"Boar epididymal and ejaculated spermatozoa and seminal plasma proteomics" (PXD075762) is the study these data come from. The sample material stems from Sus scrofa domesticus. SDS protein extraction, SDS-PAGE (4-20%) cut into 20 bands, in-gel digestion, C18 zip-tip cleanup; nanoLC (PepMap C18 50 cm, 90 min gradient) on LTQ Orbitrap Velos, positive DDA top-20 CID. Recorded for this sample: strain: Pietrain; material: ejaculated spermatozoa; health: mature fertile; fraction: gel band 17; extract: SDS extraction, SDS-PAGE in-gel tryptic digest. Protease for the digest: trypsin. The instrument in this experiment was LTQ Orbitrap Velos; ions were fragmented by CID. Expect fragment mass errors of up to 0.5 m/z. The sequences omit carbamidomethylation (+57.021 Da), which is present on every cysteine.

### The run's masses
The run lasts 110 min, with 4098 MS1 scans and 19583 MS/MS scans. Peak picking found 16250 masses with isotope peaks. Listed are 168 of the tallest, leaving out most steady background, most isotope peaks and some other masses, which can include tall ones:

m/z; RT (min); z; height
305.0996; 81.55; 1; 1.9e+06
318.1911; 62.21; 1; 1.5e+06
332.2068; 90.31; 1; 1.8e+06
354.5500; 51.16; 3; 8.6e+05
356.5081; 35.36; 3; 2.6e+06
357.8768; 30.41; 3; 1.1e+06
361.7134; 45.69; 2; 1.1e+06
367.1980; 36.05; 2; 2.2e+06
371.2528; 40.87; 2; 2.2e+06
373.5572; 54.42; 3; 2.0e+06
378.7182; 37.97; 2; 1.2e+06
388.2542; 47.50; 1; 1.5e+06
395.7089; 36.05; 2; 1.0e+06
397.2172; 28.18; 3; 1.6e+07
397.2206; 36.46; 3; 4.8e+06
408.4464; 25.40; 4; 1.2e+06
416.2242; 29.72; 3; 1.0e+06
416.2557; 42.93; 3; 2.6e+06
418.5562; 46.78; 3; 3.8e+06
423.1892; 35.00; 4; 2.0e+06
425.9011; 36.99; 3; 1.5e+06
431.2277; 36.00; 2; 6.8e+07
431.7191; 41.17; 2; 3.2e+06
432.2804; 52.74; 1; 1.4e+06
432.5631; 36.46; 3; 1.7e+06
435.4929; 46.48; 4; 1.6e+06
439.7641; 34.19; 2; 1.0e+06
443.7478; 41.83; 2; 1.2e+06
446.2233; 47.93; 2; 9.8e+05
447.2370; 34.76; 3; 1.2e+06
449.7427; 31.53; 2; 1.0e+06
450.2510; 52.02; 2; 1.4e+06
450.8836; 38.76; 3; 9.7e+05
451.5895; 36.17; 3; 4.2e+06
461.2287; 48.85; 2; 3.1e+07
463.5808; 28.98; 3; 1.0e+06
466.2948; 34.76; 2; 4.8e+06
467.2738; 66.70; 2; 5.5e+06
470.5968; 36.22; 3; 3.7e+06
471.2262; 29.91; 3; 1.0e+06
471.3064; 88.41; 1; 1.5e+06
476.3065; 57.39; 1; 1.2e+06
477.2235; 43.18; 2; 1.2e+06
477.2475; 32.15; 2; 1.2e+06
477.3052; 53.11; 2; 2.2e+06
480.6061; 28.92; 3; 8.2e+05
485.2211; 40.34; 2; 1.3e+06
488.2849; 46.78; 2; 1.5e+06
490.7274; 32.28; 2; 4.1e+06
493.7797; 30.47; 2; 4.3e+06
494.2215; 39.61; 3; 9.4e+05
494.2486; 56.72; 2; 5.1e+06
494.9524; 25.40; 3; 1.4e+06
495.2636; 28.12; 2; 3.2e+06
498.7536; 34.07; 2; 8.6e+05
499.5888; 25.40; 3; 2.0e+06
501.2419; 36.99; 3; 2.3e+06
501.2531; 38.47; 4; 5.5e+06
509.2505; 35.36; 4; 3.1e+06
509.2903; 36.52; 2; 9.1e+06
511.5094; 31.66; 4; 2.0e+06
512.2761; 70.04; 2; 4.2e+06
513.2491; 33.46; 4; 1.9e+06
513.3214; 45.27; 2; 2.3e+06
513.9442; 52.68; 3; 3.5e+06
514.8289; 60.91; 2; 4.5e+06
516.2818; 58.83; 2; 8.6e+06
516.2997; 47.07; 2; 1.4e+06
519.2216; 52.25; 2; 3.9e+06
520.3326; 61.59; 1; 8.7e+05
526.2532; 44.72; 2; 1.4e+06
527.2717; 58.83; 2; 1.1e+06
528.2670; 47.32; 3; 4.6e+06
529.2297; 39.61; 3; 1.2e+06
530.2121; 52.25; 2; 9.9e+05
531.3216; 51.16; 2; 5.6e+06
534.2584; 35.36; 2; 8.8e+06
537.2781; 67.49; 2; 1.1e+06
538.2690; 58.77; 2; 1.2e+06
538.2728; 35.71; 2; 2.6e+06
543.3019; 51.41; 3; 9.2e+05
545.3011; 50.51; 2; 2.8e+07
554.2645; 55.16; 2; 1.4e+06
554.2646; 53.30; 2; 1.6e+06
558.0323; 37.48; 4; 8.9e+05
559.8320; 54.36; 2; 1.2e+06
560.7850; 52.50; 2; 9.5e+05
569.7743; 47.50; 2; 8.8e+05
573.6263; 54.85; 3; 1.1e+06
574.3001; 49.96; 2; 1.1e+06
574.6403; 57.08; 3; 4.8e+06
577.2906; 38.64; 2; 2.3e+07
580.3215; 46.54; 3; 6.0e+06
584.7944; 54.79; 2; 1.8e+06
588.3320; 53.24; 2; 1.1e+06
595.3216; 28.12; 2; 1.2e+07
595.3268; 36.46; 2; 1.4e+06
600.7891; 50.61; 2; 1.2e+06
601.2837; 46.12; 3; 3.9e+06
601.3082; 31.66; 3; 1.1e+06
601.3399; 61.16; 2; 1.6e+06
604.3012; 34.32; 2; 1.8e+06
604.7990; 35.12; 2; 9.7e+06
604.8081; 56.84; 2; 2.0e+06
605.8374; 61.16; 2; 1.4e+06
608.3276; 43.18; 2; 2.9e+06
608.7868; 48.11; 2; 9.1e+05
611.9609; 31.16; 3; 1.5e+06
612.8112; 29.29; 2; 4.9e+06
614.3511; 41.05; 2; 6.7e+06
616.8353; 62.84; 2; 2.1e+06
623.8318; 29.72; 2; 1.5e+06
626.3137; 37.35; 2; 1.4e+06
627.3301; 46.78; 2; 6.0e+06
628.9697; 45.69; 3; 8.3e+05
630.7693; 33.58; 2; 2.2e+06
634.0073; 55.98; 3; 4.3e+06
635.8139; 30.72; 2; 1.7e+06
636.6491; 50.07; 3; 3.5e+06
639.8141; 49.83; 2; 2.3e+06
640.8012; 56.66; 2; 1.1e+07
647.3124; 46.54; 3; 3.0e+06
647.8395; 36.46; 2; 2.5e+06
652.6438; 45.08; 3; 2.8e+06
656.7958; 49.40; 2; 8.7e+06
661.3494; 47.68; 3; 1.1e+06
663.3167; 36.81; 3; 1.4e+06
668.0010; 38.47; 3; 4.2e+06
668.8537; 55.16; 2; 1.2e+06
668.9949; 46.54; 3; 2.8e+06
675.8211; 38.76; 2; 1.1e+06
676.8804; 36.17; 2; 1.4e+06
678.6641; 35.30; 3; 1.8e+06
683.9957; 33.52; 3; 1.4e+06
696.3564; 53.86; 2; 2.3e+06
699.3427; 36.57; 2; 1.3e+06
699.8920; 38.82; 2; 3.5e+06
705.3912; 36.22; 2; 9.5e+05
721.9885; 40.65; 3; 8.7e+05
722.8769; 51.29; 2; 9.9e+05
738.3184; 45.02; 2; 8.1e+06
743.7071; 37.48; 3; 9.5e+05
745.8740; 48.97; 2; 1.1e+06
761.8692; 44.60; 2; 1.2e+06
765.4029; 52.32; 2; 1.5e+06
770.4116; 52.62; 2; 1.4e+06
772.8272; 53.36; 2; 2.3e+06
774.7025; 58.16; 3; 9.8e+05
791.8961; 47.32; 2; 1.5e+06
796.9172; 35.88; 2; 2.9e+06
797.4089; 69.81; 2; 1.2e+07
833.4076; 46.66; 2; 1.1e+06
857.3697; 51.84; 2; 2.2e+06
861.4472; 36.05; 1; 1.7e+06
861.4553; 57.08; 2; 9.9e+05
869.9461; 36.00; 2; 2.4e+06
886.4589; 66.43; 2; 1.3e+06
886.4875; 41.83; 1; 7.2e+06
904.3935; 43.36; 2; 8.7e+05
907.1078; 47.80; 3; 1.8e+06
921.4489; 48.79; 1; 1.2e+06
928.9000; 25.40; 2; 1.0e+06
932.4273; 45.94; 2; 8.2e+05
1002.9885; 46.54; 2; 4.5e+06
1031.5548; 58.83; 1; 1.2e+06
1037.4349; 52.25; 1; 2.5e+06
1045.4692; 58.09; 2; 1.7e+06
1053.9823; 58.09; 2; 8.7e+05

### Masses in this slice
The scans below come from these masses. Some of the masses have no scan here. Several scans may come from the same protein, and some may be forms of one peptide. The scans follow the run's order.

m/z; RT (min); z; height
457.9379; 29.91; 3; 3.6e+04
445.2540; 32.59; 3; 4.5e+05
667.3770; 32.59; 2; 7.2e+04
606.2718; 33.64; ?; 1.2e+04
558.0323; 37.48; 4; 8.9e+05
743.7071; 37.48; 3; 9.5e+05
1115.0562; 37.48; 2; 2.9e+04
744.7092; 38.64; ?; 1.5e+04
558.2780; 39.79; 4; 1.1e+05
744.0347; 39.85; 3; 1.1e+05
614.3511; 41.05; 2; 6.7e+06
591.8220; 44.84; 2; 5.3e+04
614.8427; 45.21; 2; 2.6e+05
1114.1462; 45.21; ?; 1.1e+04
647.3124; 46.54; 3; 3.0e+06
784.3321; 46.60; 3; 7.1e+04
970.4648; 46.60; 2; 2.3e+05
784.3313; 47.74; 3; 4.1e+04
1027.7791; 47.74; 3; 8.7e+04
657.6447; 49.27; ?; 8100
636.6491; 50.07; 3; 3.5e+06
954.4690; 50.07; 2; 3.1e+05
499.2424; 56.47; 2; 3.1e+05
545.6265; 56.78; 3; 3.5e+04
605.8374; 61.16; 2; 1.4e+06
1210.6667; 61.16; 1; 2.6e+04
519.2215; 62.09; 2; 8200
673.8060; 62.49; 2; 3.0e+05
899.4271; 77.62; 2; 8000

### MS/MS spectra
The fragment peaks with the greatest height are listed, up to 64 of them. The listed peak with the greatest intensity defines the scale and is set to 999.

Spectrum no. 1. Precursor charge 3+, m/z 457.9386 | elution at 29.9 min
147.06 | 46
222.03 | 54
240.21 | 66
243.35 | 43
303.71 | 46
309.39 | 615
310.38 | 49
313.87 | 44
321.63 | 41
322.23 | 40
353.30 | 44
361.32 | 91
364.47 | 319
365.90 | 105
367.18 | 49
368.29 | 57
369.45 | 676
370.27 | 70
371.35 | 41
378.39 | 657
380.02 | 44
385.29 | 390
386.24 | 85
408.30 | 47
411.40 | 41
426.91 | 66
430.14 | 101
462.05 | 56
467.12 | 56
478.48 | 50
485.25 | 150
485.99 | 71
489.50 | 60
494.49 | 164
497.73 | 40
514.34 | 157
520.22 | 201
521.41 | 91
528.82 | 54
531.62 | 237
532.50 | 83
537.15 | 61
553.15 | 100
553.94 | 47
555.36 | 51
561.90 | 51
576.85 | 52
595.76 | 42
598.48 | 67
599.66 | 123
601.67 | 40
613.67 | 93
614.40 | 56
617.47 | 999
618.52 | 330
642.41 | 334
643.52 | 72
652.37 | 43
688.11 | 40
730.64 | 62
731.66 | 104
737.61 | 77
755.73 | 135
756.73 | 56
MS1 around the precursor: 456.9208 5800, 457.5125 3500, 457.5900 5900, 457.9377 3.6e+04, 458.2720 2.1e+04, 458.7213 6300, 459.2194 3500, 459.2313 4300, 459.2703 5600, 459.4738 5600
Peaks accounted for:
- 617.47: y5
- 309.39: y5++
- 730.64: y6 +L
- 365.90: y6++
- 430.14: y7++ +K
- 494.49: y8++ +E
- 385.29: b3 +RVE
- 514.34: b4 +E
- 642.41: b5 +K
- 378.39: b6++ +L
- 426.91: b7++ +P
- 613.67: b10++ +PIY
- 599.66: y10-H2O++
- 368.29: b3-NH3
- 369.45: b6-H2O++
- 386.24: b3 isotope
- 618.52: y5 isotope
- 643.52: b5 isotope
Peptide matches:
#1 RVEEKLPPIYK | 0.99
Protein: Domain of unknown function with conserved HDNR motif domain-containing protein (A0A8D1GRL1)

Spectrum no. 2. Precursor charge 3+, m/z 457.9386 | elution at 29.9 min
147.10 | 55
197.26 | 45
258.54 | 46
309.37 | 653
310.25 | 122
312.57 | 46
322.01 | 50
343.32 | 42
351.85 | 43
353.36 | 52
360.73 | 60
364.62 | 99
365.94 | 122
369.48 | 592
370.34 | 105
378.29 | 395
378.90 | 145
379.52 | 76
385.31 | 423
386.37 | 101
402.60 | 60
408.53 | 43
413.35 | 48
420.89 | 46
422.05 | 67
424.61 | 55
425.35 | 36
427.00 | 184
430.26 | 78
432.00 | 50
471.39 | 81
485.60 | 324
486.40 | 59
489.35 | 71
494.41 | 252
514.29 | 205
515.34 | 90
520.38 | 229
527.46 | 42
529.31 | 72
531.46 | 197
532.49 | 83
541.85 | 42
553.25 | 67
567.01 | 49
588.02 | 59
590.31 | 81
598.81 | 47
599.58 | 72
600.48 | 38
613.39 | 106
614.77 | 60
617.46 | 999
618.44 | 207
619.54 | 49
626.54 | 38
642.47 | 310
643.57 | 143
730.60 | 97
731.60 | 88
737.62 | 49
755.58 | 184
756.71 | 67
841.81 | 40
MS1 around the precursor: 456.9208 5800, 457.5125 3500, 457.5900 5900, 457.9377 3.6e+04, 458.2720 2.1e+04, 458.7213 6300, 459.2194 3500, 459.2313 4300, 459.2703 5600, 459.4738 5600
Same precursor as scan 1 and at about the same time. The peaks in common include scan 1's b6++, b7++, b10++, y5, y5++, y6, y6++ and y8++.
Peaks accounted for:
- 147.10: y1 +K
- 310.25: y2 +Y
- 520.38: y4 +PI
- 617.46: y5 +P
- 309.37: y5++
- 730.60: y6 +L
- 365.94: y6++
- 494.41: y8++ +EK
- 385.31: b3 +RVE
- 514.29: b4 +E
- 642.47: b5 +K
- 755.58: b6 +L
- 378.29: b6++
- 427.00: b7++ +P
- 613.39: b10++ +PIY
- 485.60: y8-H2O++
- 369.48: b6-H2O++
- 386.37: b3 isotope
- 515.34: b4 isotope
- 618.44: y5 isotope
- 643.57: b5 isotope
- 756.71: b6 isotope
Peptide matches:
#1 RVEEKLPPIYK | 0.99
Protein: Domain of unknown function with conserved HDNR motif domain-containing protein (A0A8D1GRL1)

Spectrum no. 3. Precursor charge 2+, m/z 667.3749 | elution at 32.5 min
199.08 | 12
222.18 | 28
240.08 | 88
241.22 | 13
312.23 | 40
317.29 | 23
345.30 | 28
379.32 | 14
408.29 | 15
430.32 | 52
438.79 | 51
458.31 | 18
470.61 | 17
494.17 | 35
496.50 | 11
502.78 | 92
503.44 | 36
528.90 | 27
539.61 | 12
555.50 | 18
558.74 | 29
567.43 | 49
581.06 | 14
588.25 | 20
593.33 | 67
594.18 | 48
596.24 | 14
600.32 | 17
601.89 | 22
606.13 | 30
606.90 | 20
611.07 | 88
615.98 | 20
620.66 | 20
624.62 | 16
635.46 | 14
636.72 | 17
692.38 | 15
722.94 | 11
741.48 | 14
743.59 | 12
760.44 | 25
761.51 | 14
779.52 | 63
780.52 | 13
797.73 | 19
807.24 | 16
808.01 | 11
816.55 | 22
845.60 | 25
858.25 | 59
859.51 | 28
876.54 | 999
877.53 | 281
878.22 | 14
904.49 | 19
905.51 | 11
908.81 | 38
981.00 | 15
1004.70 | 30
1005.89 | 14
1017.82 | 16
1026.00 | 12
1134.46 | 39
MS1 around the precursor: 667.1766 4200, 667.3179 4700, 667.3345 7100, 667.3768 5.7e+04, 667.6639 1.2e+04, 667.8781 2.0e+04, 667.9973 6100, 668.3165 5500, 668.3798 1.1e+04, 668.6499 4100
Peaks accounted for:
- 317.29: y3 +AAR
- 593.33: y5 +YL
- 779.52: y7 +SV
- 876.54: y8 +P
- 438.79: y8++
- 1004.70: y9 +K
- 502.78: y9++
- 567.43: y10++ +E
- 611.07: y11++ +S
- 859.51: y8-NH3
- 601.89: y11-H2O++
- 312.23: b3-H2O
- 780.52: y7 isotope
- 877.53: y8 isotope
- 1005.89: y9 isotope
Peptide matches:
#1 ISEKPSVYLAAR | 0.99
Protein: Cylicin N-terminal domain-containing protein (A0A8D1BR30)

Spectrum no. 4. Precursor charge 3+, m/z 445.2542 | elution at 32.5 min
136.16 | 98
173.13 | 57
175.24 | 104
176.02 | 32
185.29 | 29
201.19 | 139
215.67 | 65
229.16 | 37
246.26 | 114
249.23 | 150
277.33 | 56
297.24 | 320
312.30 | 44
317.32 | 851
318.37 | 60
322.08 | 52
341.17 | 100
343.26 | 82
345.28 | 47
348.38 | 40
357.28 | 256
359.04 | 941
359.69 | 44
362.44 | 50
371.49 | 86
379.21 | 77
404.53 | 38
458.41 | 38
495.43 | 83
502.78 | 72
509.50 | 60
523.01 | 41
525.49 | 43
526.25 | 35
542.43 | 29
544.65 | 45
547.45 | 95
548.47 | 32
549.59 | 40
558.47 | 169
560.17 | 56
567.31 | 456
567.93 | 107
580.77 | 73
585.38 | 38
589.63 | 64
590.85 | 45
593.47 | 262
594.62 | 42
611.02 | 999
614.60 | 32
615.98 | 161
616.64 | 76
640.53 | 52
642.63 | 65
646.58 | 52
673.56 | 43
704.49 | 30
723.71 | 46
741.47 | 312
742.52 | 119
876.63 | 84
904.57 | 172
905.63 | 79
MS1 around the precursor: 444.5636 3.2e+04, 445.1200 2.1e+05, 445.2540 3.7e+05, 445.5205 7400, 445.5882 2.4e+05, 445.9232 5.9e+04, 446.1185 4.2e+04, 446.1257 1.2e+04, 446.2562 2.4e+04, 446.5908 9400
The same neutral mass as scan 3, at another charge and at about the same time. Shared peaks include scan 3's y3, y5, y8, y10++ and y11++.
Peaks accounted for:
- 175.24: y1 +R
- 246.26: y2 +A
- 317.32: y3 +A
- 593.47: y5 +YL
- 297.24: y5++
- 876.63: y8 +PSV
- 567.31: y10++ +EK
- 611.02: y11++ +S
- 201.19: b2 +IS
- 458.41: b4 +EK
- 741.47: b7 +PSV
- 371.49: b7++
- 904.57: b8 +Y
- 509.50: b9++ +L
- 558.47: y10-H2O++
- 312.30: b3-H2O
- 173.13: a2
- 136.16: imm Y
- 594.62: y5 isotope
- 742.52: b7 isotope
- 905.63: b8 isotope
Peptide matches:
#1 ISEKPSVYLAAR | 0.99
Protein: Cylicin N-terminal domain-containing protein (A0A8D1BR30)

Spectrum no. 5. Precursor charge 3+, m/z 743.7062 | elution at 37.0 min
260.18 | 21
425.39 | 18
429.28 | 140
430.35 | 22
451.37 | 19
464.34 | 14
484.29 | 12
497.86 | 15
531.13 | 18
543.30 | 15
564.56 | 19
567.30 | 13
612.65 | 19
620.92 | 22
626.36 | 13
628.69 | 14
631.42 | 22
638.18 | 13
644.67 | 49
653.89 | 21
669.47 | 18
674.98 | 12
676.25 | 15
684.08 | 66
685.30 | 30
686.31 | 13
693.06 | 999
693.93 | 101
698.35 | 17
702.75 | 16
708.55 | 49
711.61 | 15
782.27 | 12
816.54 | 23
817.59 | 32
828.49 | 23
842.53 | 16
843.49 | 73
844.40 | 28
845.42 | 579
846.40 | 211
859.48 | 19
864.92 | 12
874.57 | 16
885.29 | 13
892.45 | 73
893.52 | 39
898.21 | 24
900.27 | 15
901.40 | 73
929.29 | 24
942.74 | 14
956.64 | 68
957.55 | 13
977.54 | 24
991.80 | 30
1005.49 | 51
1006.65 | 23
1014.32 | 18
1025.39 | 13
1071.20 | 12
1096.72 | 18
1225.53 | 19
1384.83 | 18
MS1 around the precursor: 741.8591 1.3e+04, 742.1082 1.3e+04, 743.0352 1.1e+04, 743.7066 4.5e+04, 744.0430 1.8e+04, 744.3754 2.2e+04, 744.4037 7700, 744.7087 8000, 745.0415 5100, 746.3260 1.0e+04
Peaks accounted for:
- 429.28: y4
- 631.42: y6 +SD
- 892.45: y8 +FN
- 1005.49: y9 +I
- 644.67: y12++ +PGK
- 693.06: y13++ +P
- 991.80: y19++
- 845.42: b8
- 843.49: b16++
- 684.08: y13-H2O++
- 430.35: y4 isotope
- 846.40: b8 isotope
- 893.52: y8 isotope
- 1006.65: y9 isotope
Peptide matches:
#1 SCGGVLRDPPGKIFNSDGPQK | 0.99
Protein: Carbohydrate-binding protein AWN (P26776)

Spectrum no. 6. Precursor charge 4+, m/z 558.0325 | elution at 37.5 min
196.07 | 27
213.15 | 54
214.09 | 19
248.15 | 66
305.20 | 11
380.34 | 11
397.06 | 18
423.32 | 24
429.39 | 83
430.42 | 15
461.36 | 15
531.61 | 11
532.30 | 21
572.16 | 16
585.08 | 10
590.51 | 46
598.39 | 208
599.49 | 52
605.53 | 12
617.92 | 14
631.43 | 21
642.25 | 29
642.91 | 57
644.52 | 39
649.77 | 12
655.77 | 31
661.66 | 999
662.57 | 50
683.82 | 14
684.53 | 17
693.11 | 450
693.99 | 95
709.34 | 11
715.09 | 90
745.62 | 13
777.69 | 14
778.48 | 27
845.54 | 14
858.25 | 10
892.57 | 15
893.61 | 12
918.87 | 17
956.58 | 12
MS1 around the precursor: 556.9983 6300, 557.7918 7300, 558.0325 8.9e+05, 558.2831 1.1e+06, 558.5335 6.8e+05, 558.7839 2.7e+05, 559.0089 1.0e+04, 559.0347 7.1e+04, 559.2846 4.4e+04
The same neutral mass as scan 5, at another charge. Shared peaks include that scan's y4, y6, y12++ and y13++.
Peaks accounted for:
- 429.39: y4
- 631.43: y6 +SD
- 644.52: y12++
- 693.11: y13++ +P
- 590.51: y16+++ +LRD
- 661.66: y19+++ +GGV
- 715.09: y20+++ +C
- 248.15: b2 +SC
- 423.32: b8++
- 430.42: y4 isotope
Peptide matches:
#1 SCGGVLRDPPGKIFNSDGPQK | 0.99
Protein: Carbohydrate-binding protein AWN (P26776)

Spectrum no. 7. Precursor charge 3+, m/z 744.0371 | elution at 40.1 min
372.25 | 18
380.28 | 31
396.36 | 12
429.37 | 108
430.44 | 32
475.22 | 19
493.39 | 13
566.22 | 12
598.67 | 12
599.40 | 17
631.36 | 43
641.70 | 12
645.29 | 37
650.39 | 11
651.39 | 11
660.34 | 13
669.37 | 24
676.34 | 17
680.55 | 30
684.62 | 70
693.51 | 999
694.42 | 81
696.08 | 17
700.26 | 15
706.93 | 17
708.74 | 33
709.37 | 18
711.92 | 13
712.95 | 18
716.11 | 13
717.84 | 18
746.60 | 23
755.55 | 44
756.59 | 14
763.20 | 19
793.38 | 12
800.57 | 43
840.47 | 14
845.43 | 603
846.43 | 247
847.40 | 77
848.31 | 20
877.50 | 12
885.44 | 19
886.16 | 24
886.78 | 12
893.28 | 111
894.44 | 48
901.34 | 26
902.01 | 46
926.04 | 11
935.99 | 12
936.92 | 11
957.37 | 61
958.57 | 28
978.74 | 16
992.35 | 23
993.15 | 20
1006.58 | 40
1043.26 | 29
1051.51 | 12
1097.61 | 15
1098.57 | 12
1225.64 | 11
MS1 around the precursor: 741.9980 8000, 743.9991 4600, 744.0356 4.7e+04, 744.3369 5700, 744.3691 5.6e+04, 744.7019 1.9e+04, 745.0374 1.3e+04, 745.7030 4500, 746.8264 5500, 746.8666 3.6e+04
Compared with scan 6, this peptide measures about 0.99 Da heavier. Shared peaks include that scan's y4, y6 and y13++.
Peaks accounted for:
- 429.37: y4
- 631.36: y6 +SD
- 1006.58: y9 +IFN(deam)
- 693.51: y13++
- 992.35: y19++
- 845.43: b8
- 669.37: b13++
- 800.57: b15++ +FN(deam)
- 901.34: b17++ +SD
- 893.28: y8 or b17-NH3++
- 430.44: y4 isotope
- 846.43: b8 isotope
Peptide matches:
#1 SCGGVLRDPPGKIFN(deam)SDGPQK | 0.98
Protein: Carbohydrate-binding protein AWN (P26776)

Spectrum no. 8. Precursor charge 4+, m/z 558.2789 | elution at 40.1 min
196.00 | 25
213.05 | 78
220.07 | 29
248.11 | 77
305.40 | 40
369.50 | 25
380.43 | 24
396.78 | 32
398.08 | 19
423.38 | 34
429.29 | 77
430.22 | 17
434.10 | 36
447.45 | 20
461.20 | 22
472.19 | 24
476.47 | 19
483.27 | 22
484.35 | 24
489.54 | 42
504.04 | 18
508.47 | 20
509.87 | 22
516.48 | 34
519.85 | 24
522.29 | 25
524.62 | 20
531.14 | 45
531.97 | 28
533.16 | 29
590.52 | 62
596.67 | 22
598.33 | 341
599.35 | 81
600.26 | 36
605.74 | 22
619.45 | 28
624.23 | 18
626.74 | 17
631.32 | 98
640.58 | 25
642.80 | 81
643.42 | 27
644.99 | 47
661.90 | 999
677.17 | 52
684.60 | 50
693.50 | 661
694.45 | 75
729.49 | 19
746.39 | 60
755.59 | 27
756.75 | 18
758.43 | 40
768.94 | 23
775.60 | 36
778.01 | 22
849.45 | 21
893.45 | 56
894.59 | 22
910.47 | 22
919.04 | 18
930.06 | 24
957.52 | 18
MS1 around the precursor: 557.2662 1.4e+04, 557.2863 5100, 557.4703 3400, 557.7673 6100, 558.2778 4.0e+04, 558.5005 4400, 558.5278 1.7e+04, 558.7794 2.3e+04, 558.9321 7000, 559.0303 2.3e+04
Same neutral mass as scan 7, in a different charge state and at about the same time. Recurring here: scan 7's y4, y6 and y13++.
Peaks accounted for:
- 429.29: y4
- 631.32: y6 +SD
- 746.39: y7 +N(deam)
- 893.45: y8 +F
- 644.99: y12++
- 693.50: y13++ +P
- 642.80: y18+++
- 661.90: y19+++ +G
- 248.11: b2 +SC
- 461.20: b5 +GGV
- 930.06: b18++
- 220.07: a2
- 430.22: y4 isotope
- 894.59: y8 isotope
Peptide matches:
#1 SCGGVLRDPPGKIFN(deam)SDGPQK | 0.95
Protein: Carbohydrate-binding protein AWN (P26776)

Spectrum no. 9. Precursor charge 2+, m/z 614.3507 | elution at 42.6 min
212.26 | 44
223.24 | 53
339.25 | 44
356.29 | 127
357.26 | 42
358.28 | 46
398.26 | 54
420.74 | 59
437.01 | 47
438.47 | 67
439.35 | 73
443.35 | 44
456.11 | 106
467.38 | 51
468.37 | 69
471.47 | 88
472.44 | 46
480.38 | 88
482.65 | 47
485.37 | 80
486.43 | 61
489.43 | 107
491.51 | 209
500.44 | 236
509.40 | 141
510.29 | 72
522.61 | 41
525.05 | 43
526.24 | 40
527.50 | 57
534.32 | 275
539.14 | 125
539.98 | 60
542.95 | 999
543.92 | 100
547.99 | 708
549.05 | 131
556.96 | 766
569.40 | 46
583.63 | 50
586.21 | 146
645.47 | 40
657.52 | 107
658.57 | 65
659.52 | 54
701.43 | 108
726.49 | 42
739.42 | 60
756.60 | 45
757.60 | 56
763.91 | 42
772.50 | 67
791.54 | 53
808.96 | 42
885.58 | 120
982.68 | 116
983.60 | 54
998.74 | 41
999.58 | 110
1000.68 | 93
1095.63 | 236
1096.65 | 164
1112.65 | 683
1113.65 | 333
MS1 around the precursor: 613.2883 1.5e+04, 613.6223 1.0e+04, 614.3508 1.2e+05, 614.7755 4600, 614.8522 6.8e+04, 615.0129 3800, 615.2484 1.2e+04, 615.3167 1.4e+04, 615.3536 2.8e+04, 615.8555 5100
Peaks accounted for:
- 471.47: y4
- 701.43: y6 +TE
- 772.50: y7 +A
- 998.74: y9 +II
- 527.50: b5
- 999.58: b9
- 1112.65: b10 +I
- 556.96: b10++
- 439.35: b4-NH3
- 509.40: b5-H2O
- 739.42: b7-H2O
- 1095.63: b10-NH3
- 547.99: b10-H2O++
- 885.58: y8 or b8
- 1096.65: b10-NH3 isotope
- 1113.65: b10 isotope
Peptide matches:
#1 QTIIATEKNIP | 0.99
Protein: Carbohydrate-binding protein AWN (P26776)

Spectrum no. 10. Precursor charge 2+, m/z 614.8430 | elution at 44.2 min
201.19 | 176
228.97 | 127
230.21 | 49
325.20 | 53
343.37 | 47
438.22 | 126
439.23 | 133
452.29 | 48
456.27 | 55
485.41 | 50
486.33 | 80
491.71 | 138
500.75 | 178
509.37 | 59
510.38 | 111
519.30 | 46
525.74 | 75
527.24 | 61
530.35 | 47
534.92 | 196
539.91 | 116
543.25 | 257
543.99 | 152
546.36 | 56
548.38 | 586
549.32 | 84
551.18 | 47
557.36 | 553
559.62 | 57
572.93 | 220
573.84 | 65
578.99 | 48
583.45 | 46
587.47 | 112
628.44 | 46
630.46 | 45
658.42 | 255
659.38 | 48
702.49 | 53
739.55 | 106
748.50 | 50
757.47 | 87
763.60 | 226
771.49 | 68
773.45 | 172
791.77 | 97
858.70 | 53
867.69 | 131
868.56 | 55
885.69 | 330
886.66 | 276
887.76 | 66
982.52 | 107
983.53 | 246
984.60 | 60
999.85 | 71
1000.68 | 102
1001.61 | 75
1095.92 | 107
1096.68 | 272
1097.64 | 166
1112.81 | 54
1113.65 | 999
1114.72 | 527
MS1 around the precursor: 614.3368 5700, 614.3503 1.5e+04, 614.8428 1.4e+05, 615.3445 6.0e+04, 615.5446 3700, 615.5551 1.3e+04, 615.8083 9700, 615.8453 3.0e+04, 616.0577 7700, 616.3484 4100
Peaks accounted for:
- 228.97: y2 +IP
- 702.49: y6
- 773.45: y7 +A
- 343.37: b3 +QTI
- 456.27: b4 +I
- 527.24: b5 +A
- 628.44: b6 +T
- 757.47: b7 +E
- 885.69: b8 +K
- 1000.68: b9 +N(deam)
- 1113.65: b10 +I
- 557.36: b10++
- 583.45: y5-H2O
- 325.20: b3-H2O
- 438.22: b4-H2O
- 439.23: b4-NH3
- 509.37: b5-H2O
- 510.38: b5-NH3
- 739.55: b7-H2O
- 983.53: b9-NH3
- 1096.68: b10-NH3
- 548.38: b10-H2O++
- 500.75: y9++ or b9++
- 982.52: b9-H2O or y9-NH3
- 984.60: b9-NH3 isotope
- 1001.61: b9 isotope
- 1097.64: b10-NH3 isotope
- 1114.72: b10 isotope
Peptide matches:
#1 QTIIATEKN(deam)IP | 0.99
Protein: Carbohydrate-binding protein AWN (P26776)

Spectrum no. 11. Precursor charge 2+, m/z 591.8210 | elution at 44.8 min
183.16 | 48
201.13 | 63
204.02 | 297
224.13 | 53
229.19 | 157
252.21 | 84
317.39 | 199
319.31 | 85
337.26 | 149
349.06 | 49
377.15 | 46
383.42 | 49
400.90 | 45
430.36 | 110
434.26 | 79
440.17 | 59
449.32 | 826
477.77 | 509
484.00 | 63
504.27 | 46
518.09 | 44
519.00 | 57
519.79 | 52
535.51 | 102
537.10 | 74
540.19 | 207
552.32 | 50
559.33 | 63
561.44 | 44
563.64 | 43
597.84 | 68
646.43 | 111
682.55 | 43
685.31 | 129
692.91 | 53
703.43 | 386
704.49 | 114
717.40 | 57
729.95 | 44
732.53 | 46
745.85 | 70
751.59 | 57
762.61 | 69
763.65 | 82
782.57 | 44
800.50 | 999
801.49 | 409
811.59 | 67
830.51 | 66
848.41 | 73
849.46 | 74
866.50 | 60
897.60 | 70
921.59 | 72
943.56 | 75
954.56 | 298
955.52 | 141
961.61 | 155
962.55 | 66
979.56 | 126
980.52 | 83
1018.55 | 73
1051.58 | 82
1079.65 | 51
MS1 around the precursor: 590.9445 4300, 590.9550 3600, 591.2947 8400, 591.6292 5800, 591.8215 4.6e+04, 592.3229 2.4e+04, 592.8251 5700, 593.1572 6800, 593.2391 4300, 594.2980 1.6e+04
Peaks accounted for:
- 204.02: y2 +GK
- 317.39: y3 +I
- 430.36: y4 +I
- 559.33: y5 +E
- 646.43: y6 +S
- 703.43: y7 +G
- 800.50: y8 +P
- 400.90: y8++
- 897.60: y9 +P
- 449.32: y9++
- 954.56: y10 +G
- 477.77: y10++
- 535.51: y11++ +D
- 229.19: b2 +LD
- 866.50: b9
- 979.56: b10 +I
- 782.57: y8-H2O
- 1051.58: y11-H2O
- 848.41: b9-H2O
- 961.61: b10-H2O
- 1018.55: b11-H2O
- 201.13: a2
- 704.49: y7 isotope
- 801.49: y8 isotope
- 955.52: y10 isotope
- 962.55: b10-H2O isotope
- 980.52: b10 isotope
Peptide matches:
#1 LDGPPGSEIIGK | 0.99
Protein: Carbohydrate-binding protein AWN (P26776)

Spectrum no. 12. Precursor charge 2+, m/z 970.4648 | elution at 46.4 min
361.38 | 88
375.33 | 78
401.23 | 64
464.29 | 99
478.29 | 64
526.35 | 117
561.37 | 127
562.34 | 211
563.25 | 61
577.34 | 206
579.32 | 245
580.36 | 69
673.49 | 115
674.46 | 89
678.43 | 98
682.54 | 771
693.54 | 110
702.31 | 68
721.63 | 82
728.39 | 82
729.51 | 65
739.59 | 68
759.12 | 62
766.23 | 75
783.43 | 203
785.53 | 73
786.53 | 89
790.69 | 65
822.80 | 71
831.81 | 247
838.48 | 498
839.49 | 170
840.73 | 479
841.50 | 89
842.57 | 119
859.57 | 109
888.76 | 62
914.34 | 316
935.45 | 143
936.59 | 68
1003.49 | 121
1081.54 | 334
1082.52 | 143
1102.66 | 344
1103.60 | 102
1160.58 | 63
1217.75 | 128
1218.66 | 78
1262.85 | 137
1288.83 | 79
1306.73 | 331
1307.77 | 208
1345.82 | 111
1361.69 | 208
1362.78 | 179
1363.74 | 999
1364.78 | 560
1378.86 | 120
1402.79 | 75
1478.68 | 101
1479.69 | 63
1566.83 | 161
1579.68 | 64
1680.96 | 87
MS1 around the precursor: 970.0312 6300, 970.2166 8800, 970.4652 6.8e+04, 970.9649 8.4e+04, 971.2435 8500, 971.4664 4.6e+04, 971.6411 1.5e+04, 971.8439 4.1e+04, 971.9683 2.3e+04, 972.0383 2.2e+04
Peaks accounted for:
- 361.38: y3 +TIK
- 579.32: y4 +W(diox)
- 678.43: y5 +V
- 838.48: y6 +C
- 1081.54: y8 +KD
- 1306.73: y10 +PQ
- 1363.74: y11 +G
- 682.54: y11++
- 1478.68: y12 +D
- 783.43: y13++ +S
- 840.73: y14++ +N
- 914.34: y15++ +F
- 375.33: b3 +IFN
- 577.34: b5 +SD
- 859.57: b8 +GPQ
- 1102.66: b10 +KD
- 1361.69: b12 +CV
- 1579.68: b13 +W(diox)
- 561.37: y4-H2O
- 562.34: y4-NH3
- 935.45: y7-H2O
- 1288.83: y10-H2O
- 1345.82: y11-H2O
- 563.25: y4-NH3 isotope
- 580.36: y4 isotope
- 839.49: y6 isotope
- 936.59: y7-H2O isotope
- 1082.52: y8 isotope
- 1103.60: b10 isotope
- 1307.77: y10 isotope
- 1362.78: b12 isotope
- 1364.78: y11 isotope
- 1479.69: y12 isotope
Peptide matches:
#1 IFNSDGPQKDCVW(diox)TIK | 0.90
Protein: Carbohydrate-binding protein AWN (P26776)

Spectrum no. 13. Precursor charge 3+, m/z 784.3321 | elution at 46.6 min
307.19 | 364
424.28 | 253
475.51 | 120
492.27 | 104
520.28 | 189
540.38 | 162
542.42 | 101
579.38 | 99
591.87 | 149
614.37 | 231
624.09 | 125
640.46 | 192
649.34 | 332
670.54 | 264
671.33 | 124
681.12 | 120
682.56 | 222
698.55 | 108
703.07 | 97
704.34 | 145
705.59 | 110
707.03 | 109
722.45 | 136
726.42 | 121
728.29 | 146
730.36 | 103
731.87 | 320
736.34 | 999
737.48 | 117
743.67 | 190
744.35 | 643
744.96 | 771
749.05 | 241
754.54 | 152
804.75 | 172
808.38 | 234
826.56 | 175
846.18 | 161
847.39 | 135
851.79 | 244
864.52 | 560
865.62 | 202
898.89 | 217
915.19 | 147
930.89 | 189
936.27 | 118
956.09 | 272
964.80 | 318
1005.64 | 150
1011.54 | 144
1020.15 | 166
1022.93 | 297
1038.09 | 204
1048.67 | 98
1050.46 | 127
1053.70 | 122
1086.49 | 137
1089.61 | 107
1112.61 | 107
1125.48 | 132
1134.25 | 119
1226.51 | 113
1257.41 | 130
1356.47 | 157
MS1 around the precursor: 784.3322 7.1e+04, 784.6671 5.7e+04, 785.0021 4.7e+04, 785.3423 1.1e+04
Peaks accounted for:
- 307.19: y2 +CK
- 520.28: y4 +NV
- 649.34: y5 +E
- 736.34: y6 +S
- 864.52: y7 +Q
- 1011.54: y8 +F
- 1125.48: y9 +N
- 964.80: y17++
- 424.28: b3 +FIY
- 1112.61: b10
- 1226.51: b11 +N
- 744.35: b13++ +NF
- 851.79: b15++ +QS
- 1022.93: b18++ +ENV
- 754.54: y13-H2O++
- 808.38: b14++ or b7-H2O
- 737.48: y6 isotope
- 865.62: y7 isotope
Peptide matches:
#1 FIYGGCQGN(deam)NNNFQSENVCK | 0.45
#2 FIYGGCQGNN(deam)NNFQSENVCK | 0.40
#3 FIYGGCQGNNN(deam)NFQSENVCK | 0.10
#4 FIYGGCQ(deam)GNNNNFQSENVCK | 0.05
Localization is not certain.
Protein: BPTI/Kunitz inhibitor domain-containing protein (A0A8D0XGH9)

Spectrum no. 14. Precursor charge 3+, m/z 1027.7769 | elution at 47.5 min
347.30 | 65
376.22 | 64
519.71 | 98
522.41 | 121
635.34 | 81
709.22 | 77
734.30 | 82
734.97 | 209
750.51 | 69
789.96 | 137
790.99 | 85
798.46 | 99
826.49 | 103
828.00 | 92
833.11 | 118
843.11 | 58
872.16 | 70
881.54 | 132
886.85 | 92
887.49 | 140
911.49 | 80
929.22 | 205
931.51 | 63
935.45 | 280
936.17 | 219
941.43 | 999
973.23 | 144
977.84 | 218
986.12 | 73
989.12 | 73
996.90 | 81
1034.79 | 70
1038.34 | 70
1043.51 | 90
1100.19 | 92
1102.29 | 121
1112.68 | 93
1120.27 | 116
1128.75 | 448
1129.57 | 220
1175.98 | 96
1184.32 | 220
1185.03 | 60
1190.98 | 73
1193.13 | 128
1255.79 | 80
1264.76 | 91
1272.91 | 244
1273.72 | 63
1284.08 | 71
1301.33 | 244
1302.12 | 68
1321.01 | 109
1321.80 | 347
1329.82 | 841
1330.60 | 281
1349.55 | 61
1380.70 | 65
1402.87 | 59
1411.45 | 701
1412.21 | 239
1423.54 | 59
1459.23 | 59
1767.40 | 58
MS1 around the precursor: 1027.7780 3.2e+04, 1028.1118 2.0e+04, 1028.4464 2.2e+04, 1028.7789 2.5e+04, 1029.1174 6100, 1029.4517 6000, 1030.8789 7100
Peaks accounted for:
- 522.41: y4
- 635.34: y5 +I
- 750.51: y6 +D
- 1038.34: y8 +CK
- 519.71: y8++
- 1380.70: y11 +ENV
- 872.16: y14++ +FQS
- 929.22: y15++ +N
- 986.12: y16++ +N
- 1100.19: y18++ +NN
- 1128.75: y19++ +G
- 1272.91: y21++ +CQ
- 1301.33: y22++ +G
- 1329.82: y23++ +G
- 886.85: y23+++
- 1411.45: y24++ +Y
- 941.43: y24+++
- 826.49: b7
- 1102.29: b19++
- 798.46: y13++ or a7
- 1321.01: y23-NH3++ or y23-H2O++
Peptide matches:
#1 FIYGGCQGNNNNFQSENVCKDICSQK | 0.99
Protein: BPTI/Kunitz inhibitor domain-containing protein (A0A8D0XGH9)

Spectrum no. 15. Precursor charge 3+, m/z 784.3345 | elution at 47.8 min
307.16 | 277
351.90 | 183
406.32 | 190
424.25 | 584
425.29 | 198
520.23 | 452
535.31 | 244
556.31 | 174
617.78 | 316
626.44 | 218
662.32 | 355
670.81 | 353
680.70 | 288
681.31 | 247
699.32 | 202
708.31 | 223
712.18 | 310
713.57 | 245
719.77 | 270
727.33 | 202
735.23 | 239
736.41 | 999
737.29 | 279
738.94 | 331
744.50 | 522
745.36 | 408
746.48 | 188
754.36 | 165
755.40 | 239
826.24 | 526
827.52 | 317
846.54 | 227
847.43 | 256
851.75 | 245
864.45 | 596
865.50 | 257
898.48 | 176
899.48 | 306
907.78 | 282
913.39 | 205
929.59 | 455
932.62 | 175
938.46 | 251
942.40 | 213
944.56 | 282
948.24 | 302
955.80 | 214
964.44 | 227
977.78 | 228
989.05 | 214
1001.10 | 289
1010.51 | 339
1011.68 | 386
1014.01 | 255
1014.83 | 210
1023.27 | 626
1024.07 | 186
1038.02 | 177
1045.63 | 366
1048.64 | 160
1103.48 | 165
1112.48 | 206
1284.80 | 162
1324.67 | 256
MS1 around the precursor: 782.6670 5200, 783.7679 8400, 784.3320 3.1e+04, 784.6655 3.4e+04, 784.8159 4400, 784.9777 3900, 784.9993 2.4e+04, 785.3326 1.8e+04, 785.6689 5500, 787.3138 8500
Peaks accounted for:
- 307.16: y2 +CK
- 406.32: y3 +V
- 520.23: y4 +N
- 736.41: y6 +SE
- 864.45: y7 +Q
- 1011.68: y8 +F
- 827.52: y14++
- 424.25: b3 +FIY
- 826.24: b7
- 1112.48: b10 +GNN(deam)
- 670.81: b12++ +NN
- 744.50: b13++ +F
- 851.75: b15++ +QS
- 1023.27: b18++ +ENV
- 847.43: y7-NH3
- 1014.01: b18-H2O++
- 735.23: y12++ or b13-H2O++
- 907.78: y15++ or b16-H2O++
- 964.44: y17++ or b17-H2O++
- 425.29: b3 isotope
- 737.29: y6 isotope
- 865.50: y7 isotope
Peptide matches:
#1 FIYGGCQGNN(deam)NNFQSENVCK | 0.40
#2 FIYGGCQGN(deam)NNNFQSENVCK | 0.30
#3 FIYGGCQGNNN(deam)NFQSENVCK | 0.15
#4 FIYGGCQGNNNN(deam)FQSENVCK | 0.10
Localization is not certain.
Protein: BPTI/Kunitz inhibitor domain-containing protein (A0A8D0XGH9)

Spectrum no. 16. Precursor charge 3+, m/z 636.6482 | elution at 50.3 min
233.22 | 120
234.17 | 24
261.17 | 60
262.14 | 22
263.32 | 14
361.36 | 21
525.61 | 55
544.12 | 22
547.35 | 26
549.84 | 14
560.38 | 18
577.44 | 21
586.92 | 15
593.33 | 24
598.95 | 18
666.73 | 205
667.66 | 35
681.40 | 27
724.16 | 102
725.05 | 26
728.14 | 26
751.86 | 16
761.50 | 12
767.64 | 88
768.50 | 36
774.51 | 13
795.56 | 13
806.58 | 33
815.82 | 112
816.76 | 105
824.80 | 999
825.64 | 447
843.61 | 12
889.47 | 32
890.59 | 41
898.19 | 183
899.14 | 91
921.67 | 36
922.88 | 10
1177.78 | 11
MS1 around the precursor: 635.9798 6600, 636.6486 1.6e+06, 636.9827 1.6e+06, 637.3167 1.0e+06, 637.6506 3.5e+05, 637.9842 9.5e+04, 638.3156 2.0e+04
Against scan 12, this peptide measures about 31.99 Da lighter. Recurring here: that scan's b5 and y3. Moved by the same mass, divided by the ion's charge: scan 12's y4 to 547.35, y6 to 806.58, y11++ to 666.73, y13++ to 767.64, y15++ to 898.19.
Peaks accounted for:
- 361.36: y3 +TIK
- 547.35: y4 +W
- 806.58: y6 +CV
- 921.67: y7 +D
- 525.61: y8++ +K
- 666.73: y11++ +GPQ
- 724.16: y12++ +D
- 767.64: y13++ +S
- 898.19: y15++ +FN
- 261.17: b2 +IF
- 577.44: b5 +NSD
- 681.40: b12++
- 233.22: a2
- 824.80: y14++ or b14++
Peptide matches:
#1 IFNSDGPQKDCVWTIK | 0.99
Protein: Carbohydrate-binding protein AWN (P26776)

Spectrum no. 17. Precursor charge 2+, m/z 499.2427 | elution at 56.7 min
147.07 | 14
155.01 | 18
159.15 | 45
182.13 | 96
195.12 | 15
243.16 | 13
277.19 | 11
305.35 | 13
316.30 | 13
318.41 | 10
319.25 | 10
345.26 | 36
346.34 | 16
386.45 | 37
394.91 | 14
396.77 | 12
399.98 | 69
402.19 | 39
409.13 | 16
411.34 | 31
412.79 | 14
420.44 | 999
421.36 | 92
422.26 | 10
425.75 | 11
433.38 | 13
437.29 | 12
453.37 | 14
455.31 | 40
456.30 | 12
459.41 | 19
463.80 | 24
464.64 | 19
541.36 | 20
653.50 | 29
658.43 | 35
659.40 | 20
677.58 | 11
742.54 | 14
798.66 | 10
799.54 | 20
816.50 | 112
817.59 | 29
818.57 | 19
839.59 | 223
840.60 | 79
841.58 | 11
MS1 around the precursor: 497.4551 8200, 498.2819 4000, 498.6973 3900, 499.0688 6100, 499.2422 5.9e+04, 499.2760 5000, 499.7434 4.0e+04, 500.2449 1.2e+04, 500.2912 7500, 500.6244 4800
Peaks accounted for:
- 182.13: y1 +Y
- 345.26: y2 +Y
- 839.59: y6
- 420.44: y6++
- 463.80: y7++ +S
- 159.15: b2 +AS
- 653.50: b6
- 816.50: b7 +Y
- 817.59: b7 isotope
- 840.60: y6 isotope
Peptide matches:
#1 ASPFHIYY | 0.98
Protein: Carbohydrate-binding protein AWN (P26776)

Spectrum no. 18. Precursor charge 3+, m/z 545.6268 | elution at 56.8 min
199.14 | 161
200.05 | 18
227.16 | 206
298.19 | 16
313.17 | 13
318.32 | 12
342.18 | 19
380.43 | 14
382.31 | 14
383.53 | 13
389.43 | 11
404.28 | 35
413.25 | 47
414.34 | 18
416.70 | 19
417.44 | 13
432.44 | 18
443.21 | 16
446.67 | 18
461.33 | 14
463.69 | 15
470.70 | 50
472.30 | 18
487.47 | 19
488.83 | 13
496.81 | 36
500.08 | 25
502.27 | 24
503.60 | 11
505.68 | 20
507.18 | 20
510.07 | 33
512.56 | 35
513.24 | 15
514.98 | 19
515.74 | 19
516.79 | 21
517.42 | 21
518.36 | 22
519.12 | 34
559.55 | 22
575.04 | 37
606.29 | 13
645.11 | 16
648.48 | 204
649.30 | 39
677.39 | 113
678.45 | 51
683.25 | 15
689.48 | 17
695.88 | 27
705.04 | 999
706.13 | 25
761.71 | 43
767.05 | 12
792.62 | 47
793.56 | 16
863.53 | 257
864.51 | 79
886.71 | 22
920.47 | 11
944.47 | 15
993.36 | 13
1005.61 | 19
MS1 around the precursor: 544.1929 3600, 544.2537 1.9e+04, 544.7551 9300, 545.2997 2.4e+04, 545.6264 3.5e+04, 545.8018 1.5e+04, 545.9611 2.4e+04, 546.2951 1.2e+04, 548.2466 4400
Peaks accounted for: none
Peptide matches: none found

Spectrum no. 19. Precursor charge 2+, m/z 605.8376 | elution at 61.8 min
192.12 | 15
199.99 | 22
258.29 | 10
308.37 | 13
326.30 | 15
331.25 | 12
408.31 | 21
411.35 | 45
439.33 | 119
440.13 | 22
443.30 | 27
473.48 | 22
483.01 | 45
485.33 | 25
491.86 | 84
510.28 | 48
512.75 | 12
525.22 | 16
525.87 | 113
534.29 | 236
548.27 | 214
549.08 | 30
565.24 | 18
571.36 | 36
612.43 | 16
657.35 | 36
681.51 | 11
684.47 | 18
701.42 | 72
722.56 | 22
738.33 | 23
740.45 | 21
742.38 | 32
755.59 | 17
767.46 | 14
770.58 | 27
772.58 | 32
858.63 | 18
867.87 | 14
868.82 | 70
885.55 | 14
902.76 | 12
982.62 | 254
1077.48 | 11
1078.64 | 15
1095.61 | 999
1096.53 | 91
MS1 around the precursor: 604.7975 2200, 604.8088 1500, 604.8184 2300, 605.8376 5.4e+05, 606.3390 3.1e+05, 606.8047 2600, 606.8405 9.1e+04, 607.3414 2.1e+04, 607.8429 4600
Against scan 9, the neutral mass is about 17.03 Da lighter. The peaks in common include scan 9's y6 and y7. Shifted by that mass, divided by the ion's charge: scan 9's b5 to 510.28, b9 to 982.62, b10 to 1095.61, b10++ to 548.27.
Peaks accounted for:
- 701.42: y6
- 772.58: y7 +A
- 443.30: y8++ +I
- 439.33: b4
- 510.28: b5 +A
- 740.45: b7 +TE
- 982.62: b9 +KN
- 491.86: b9++
- 1095.61: b10 +I
- 548.27: b10++
- 722.56: b7-H2O
- 411.35: a4
- 440.13: b4 isotope
- 1096.53: b10 isotope
Peptide matches:
#1 (pyro)-QTIIATEKNIP | 0.99
Protein: Carbohydrate-binding protein AWN (P26776)

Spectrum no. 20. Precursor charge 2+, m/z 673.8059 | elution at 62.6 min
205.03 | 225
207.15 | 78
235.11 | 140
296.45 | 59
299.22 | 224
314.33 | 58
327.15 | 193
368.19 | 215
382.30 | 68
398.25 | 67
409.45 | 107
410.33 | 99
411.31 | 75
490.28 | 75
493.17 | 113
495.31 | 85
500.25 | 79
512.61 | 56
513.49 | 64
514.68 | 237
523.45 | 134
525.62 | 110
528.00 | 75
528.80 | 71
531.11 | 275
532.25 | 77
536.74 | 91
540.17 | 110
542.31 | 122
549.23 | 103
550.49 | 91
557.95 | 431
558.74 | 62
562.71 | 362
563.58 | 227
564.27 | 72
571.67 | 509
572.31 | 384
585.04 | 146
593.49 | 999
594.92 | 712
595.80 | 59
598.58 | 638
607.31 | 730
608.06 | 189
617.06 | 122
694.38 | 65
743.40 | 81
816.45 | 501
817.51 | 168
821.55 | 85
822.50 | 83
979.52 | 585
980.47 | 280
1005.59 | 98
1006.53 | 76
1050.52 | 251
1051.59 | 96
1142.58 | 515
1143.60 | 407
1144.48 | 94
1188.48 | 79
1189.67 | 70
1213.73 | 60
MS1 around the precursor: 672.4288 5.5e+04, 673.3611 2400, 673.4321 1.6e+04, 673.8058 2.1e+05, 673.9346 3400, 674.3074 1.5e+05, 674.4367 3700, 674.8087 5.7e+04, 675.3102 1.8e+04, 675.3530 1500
Compared with scan 17, this peptide measures about 349.13 Da heavier. Recurring here: scan 17's b7. Moved by the same mass, divided by the ion's charge: that scan's y1 to 531.11 (y4 here), y2 to 694.38 (y5 here), y6 to 1188.48 (y9 here), y6++ to 594.92 (y9++ here).
Peaks accounted for:
- 205.03: y2 +AD
- 368.19: y3 +Y
- 531.11: y4 +Y
- 694.38: y5 +Y
- 1188.48: y9
- 594.92: y9++
- 540.17: b5
- 816.45: b7 +IY
- 979.52: b8 +Y
- 490.28: b8++
- 1142.58: b9 +Y
- 1213.73: b10 +A
- 607.31: b10++
- 532.25: y4 isotope
- 817.51: b7 isotope
- 980.47: b8 isotope
- 1143.60: b9 isotope
- 1189.67: y9 isotope
Peptide matches:
#1 ASPFHIYYYAD | 0.99
Protein: Carbohydrate-binding protein AWN (P26776)

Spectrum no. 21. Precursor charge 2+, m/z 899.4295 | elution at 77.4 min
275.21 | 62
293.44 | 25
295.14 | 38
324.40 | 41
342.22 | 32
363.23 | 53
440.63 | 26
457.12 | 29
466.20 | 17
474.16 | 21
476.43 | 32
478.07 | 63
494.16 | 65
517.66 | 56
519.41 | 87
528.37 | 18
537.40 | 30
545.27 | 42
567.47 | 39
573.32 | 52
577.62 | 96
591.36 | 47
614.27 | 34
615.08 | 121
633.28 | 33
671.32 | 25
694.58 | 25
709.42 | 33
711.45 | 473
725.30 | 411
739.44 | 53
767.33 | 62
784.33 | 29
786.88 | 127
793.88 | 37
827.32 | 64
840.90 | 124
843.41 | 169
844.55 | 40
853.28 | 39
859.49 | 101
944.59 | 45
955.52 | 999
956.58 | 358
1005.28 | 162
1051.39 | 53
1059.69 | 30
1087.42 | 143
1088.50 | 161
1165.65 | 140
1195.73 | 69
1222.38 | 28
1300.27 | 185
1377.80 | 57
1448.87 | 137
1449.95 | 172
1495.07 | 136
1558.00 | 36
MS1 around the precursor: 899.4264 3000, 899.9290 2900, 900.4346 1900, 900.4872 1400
Peaks accounted for:
- 614.27: y4
- 711.45: y5 +P
- 955.52: y7 +PF
- 1165.65: y9 +PL
- 1448.87: y12 +PEG
- 725.30: y12++
- 633.28: b6
- 843.41: b8 +PL
- 1087.42: b10 +PF
- 615.08: b6-H2O
- 844.55: b8 isotope
- 956.58: y7 isotope
Peptide matches:
#1 YADPEGPLPFPYFER | 0.99
Protein: a variant or close relative of Carbohydrate-binding protein AWN (P26776)

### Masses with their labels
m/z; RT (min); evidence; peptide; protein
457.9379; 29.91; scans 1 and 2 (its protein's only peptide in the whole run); RVEEKLPPIYK; Domain of unknown function with conserved HDNR motif domain-containing protein (A0A8D1GRL1) (rests on one peptide)
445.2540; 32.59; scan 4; ISEKPSVYLAAR; Cylicin N-terminal domain-containing protein (A0A8D1BR30)
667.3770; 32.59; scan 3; ISEKPSVYLAAR; Cylicin N-terminal domain-containing protein (A0A8D1BR30)
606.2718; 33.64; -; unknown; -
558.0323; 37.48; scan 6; SCGGVLRDPPGKIFNSDGPQK; Carbohydrate-binding protein AWN (P26776)
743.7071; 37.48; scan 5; SCGGVLRDPPGKIFNSDGPQK; Carbohydrate-binding protein AWN (P26776)
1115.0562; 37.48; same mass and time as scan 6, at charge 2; SCGGVLRDPPGKIFNSDGPQK; Carbohydrate-binding protein AWN (P26776)
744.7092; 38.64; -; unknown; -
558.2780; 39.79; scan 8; SCGGVLRDPPGKIFN(deam)SDGPQK; Carbohydrate-binding protein AWN (P26776)
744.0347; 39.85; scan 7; SCGGVLRDPPGKIFN(deam)SDGPQK; Carbohydrate-binding protein AWN (P26776)
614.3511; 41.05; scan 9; QTIIATEKNIP; Carbohydrate-binding protein AWN (P26776)
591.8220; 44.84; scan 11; LDGPPGSEIIGK; Carbohydrate-binding protein AWN (P26776)
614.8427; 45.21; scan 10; QTIIATEKN(deam)IP; Carbohydrate-binding protein AWN (P26776)
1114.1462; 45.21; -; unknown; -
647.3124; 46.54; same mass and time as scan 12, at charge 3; IFNSDGPQKDCVW(diox)TIK; Carbohydrate-binding protein AWN (P26776)
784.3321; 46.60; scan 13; FIYGGCQGN(deam)NNNFQSENVCK (site uncertain); BPTI/Kunitz inhibitor domain-containing protein (A0A8D0XGH9)
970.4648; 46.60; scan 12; IFNSDGPQKDCVW(diox)TIK; Carbohydrate-binding protein AWN (P26776)
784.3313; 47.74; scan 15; FIYGGCQGNN(deam)NNFQSENVCK (site uncertain); BPTI/Kunitz inhibitor domain-containing protein (A0A8D0XGH9)
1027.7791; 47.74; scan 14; FIYGGCQGNNNNFQSENVCKDICSQK; BPTI/Kunitz inhibitor domain-containing protein (A0A8D0XGH9)
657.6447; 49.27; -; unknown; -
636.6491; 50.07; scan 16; IFNSDGPQKDCVWTIK; Carbohydrate-binding protein AWN (P26776)
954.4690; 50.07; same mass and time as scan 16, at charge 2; IFNSDGPQKDCVWTIK; Carbohydrate-binding protein AWN (P26776)
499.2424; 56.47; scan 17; ASPFHIYY; Carbohydrate-binding protein AWN (P26776)
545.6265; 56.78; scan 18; unknown; -
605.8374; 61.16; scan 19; (pyro)-QTIIATEKNIP; Carbohydrate-binding protein AWN (P26776)
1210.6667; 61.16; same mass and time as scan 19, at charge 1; (pyro)-QTIIATEKNIP; Carbohydrate-binding protein AWN (P26776)
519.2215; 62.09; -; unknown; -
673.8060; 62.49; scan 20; ASPFHIYYYAD; Carbohydrate-binding protein AWN (P26776)
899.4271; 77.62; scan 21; YADPEGPLPFPYFER; a variant or close relative of Carbohydrate-binding protein AWN (P26776)

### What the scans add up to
- Scans 5, 6, 7, 8, 9, 10, 11, 12, 16, 17, 19, 20 and 21: 7 peptides of Carbohydrate-binding protein AWN (P26776) or of its close relatives.
- Scans 13, 14 and 15: 2 peptides of BPTI/Kunitz inhibitor domain-containing protein (A0A8D0XGH9). These scans cover residues 143-168 of its 175 residues.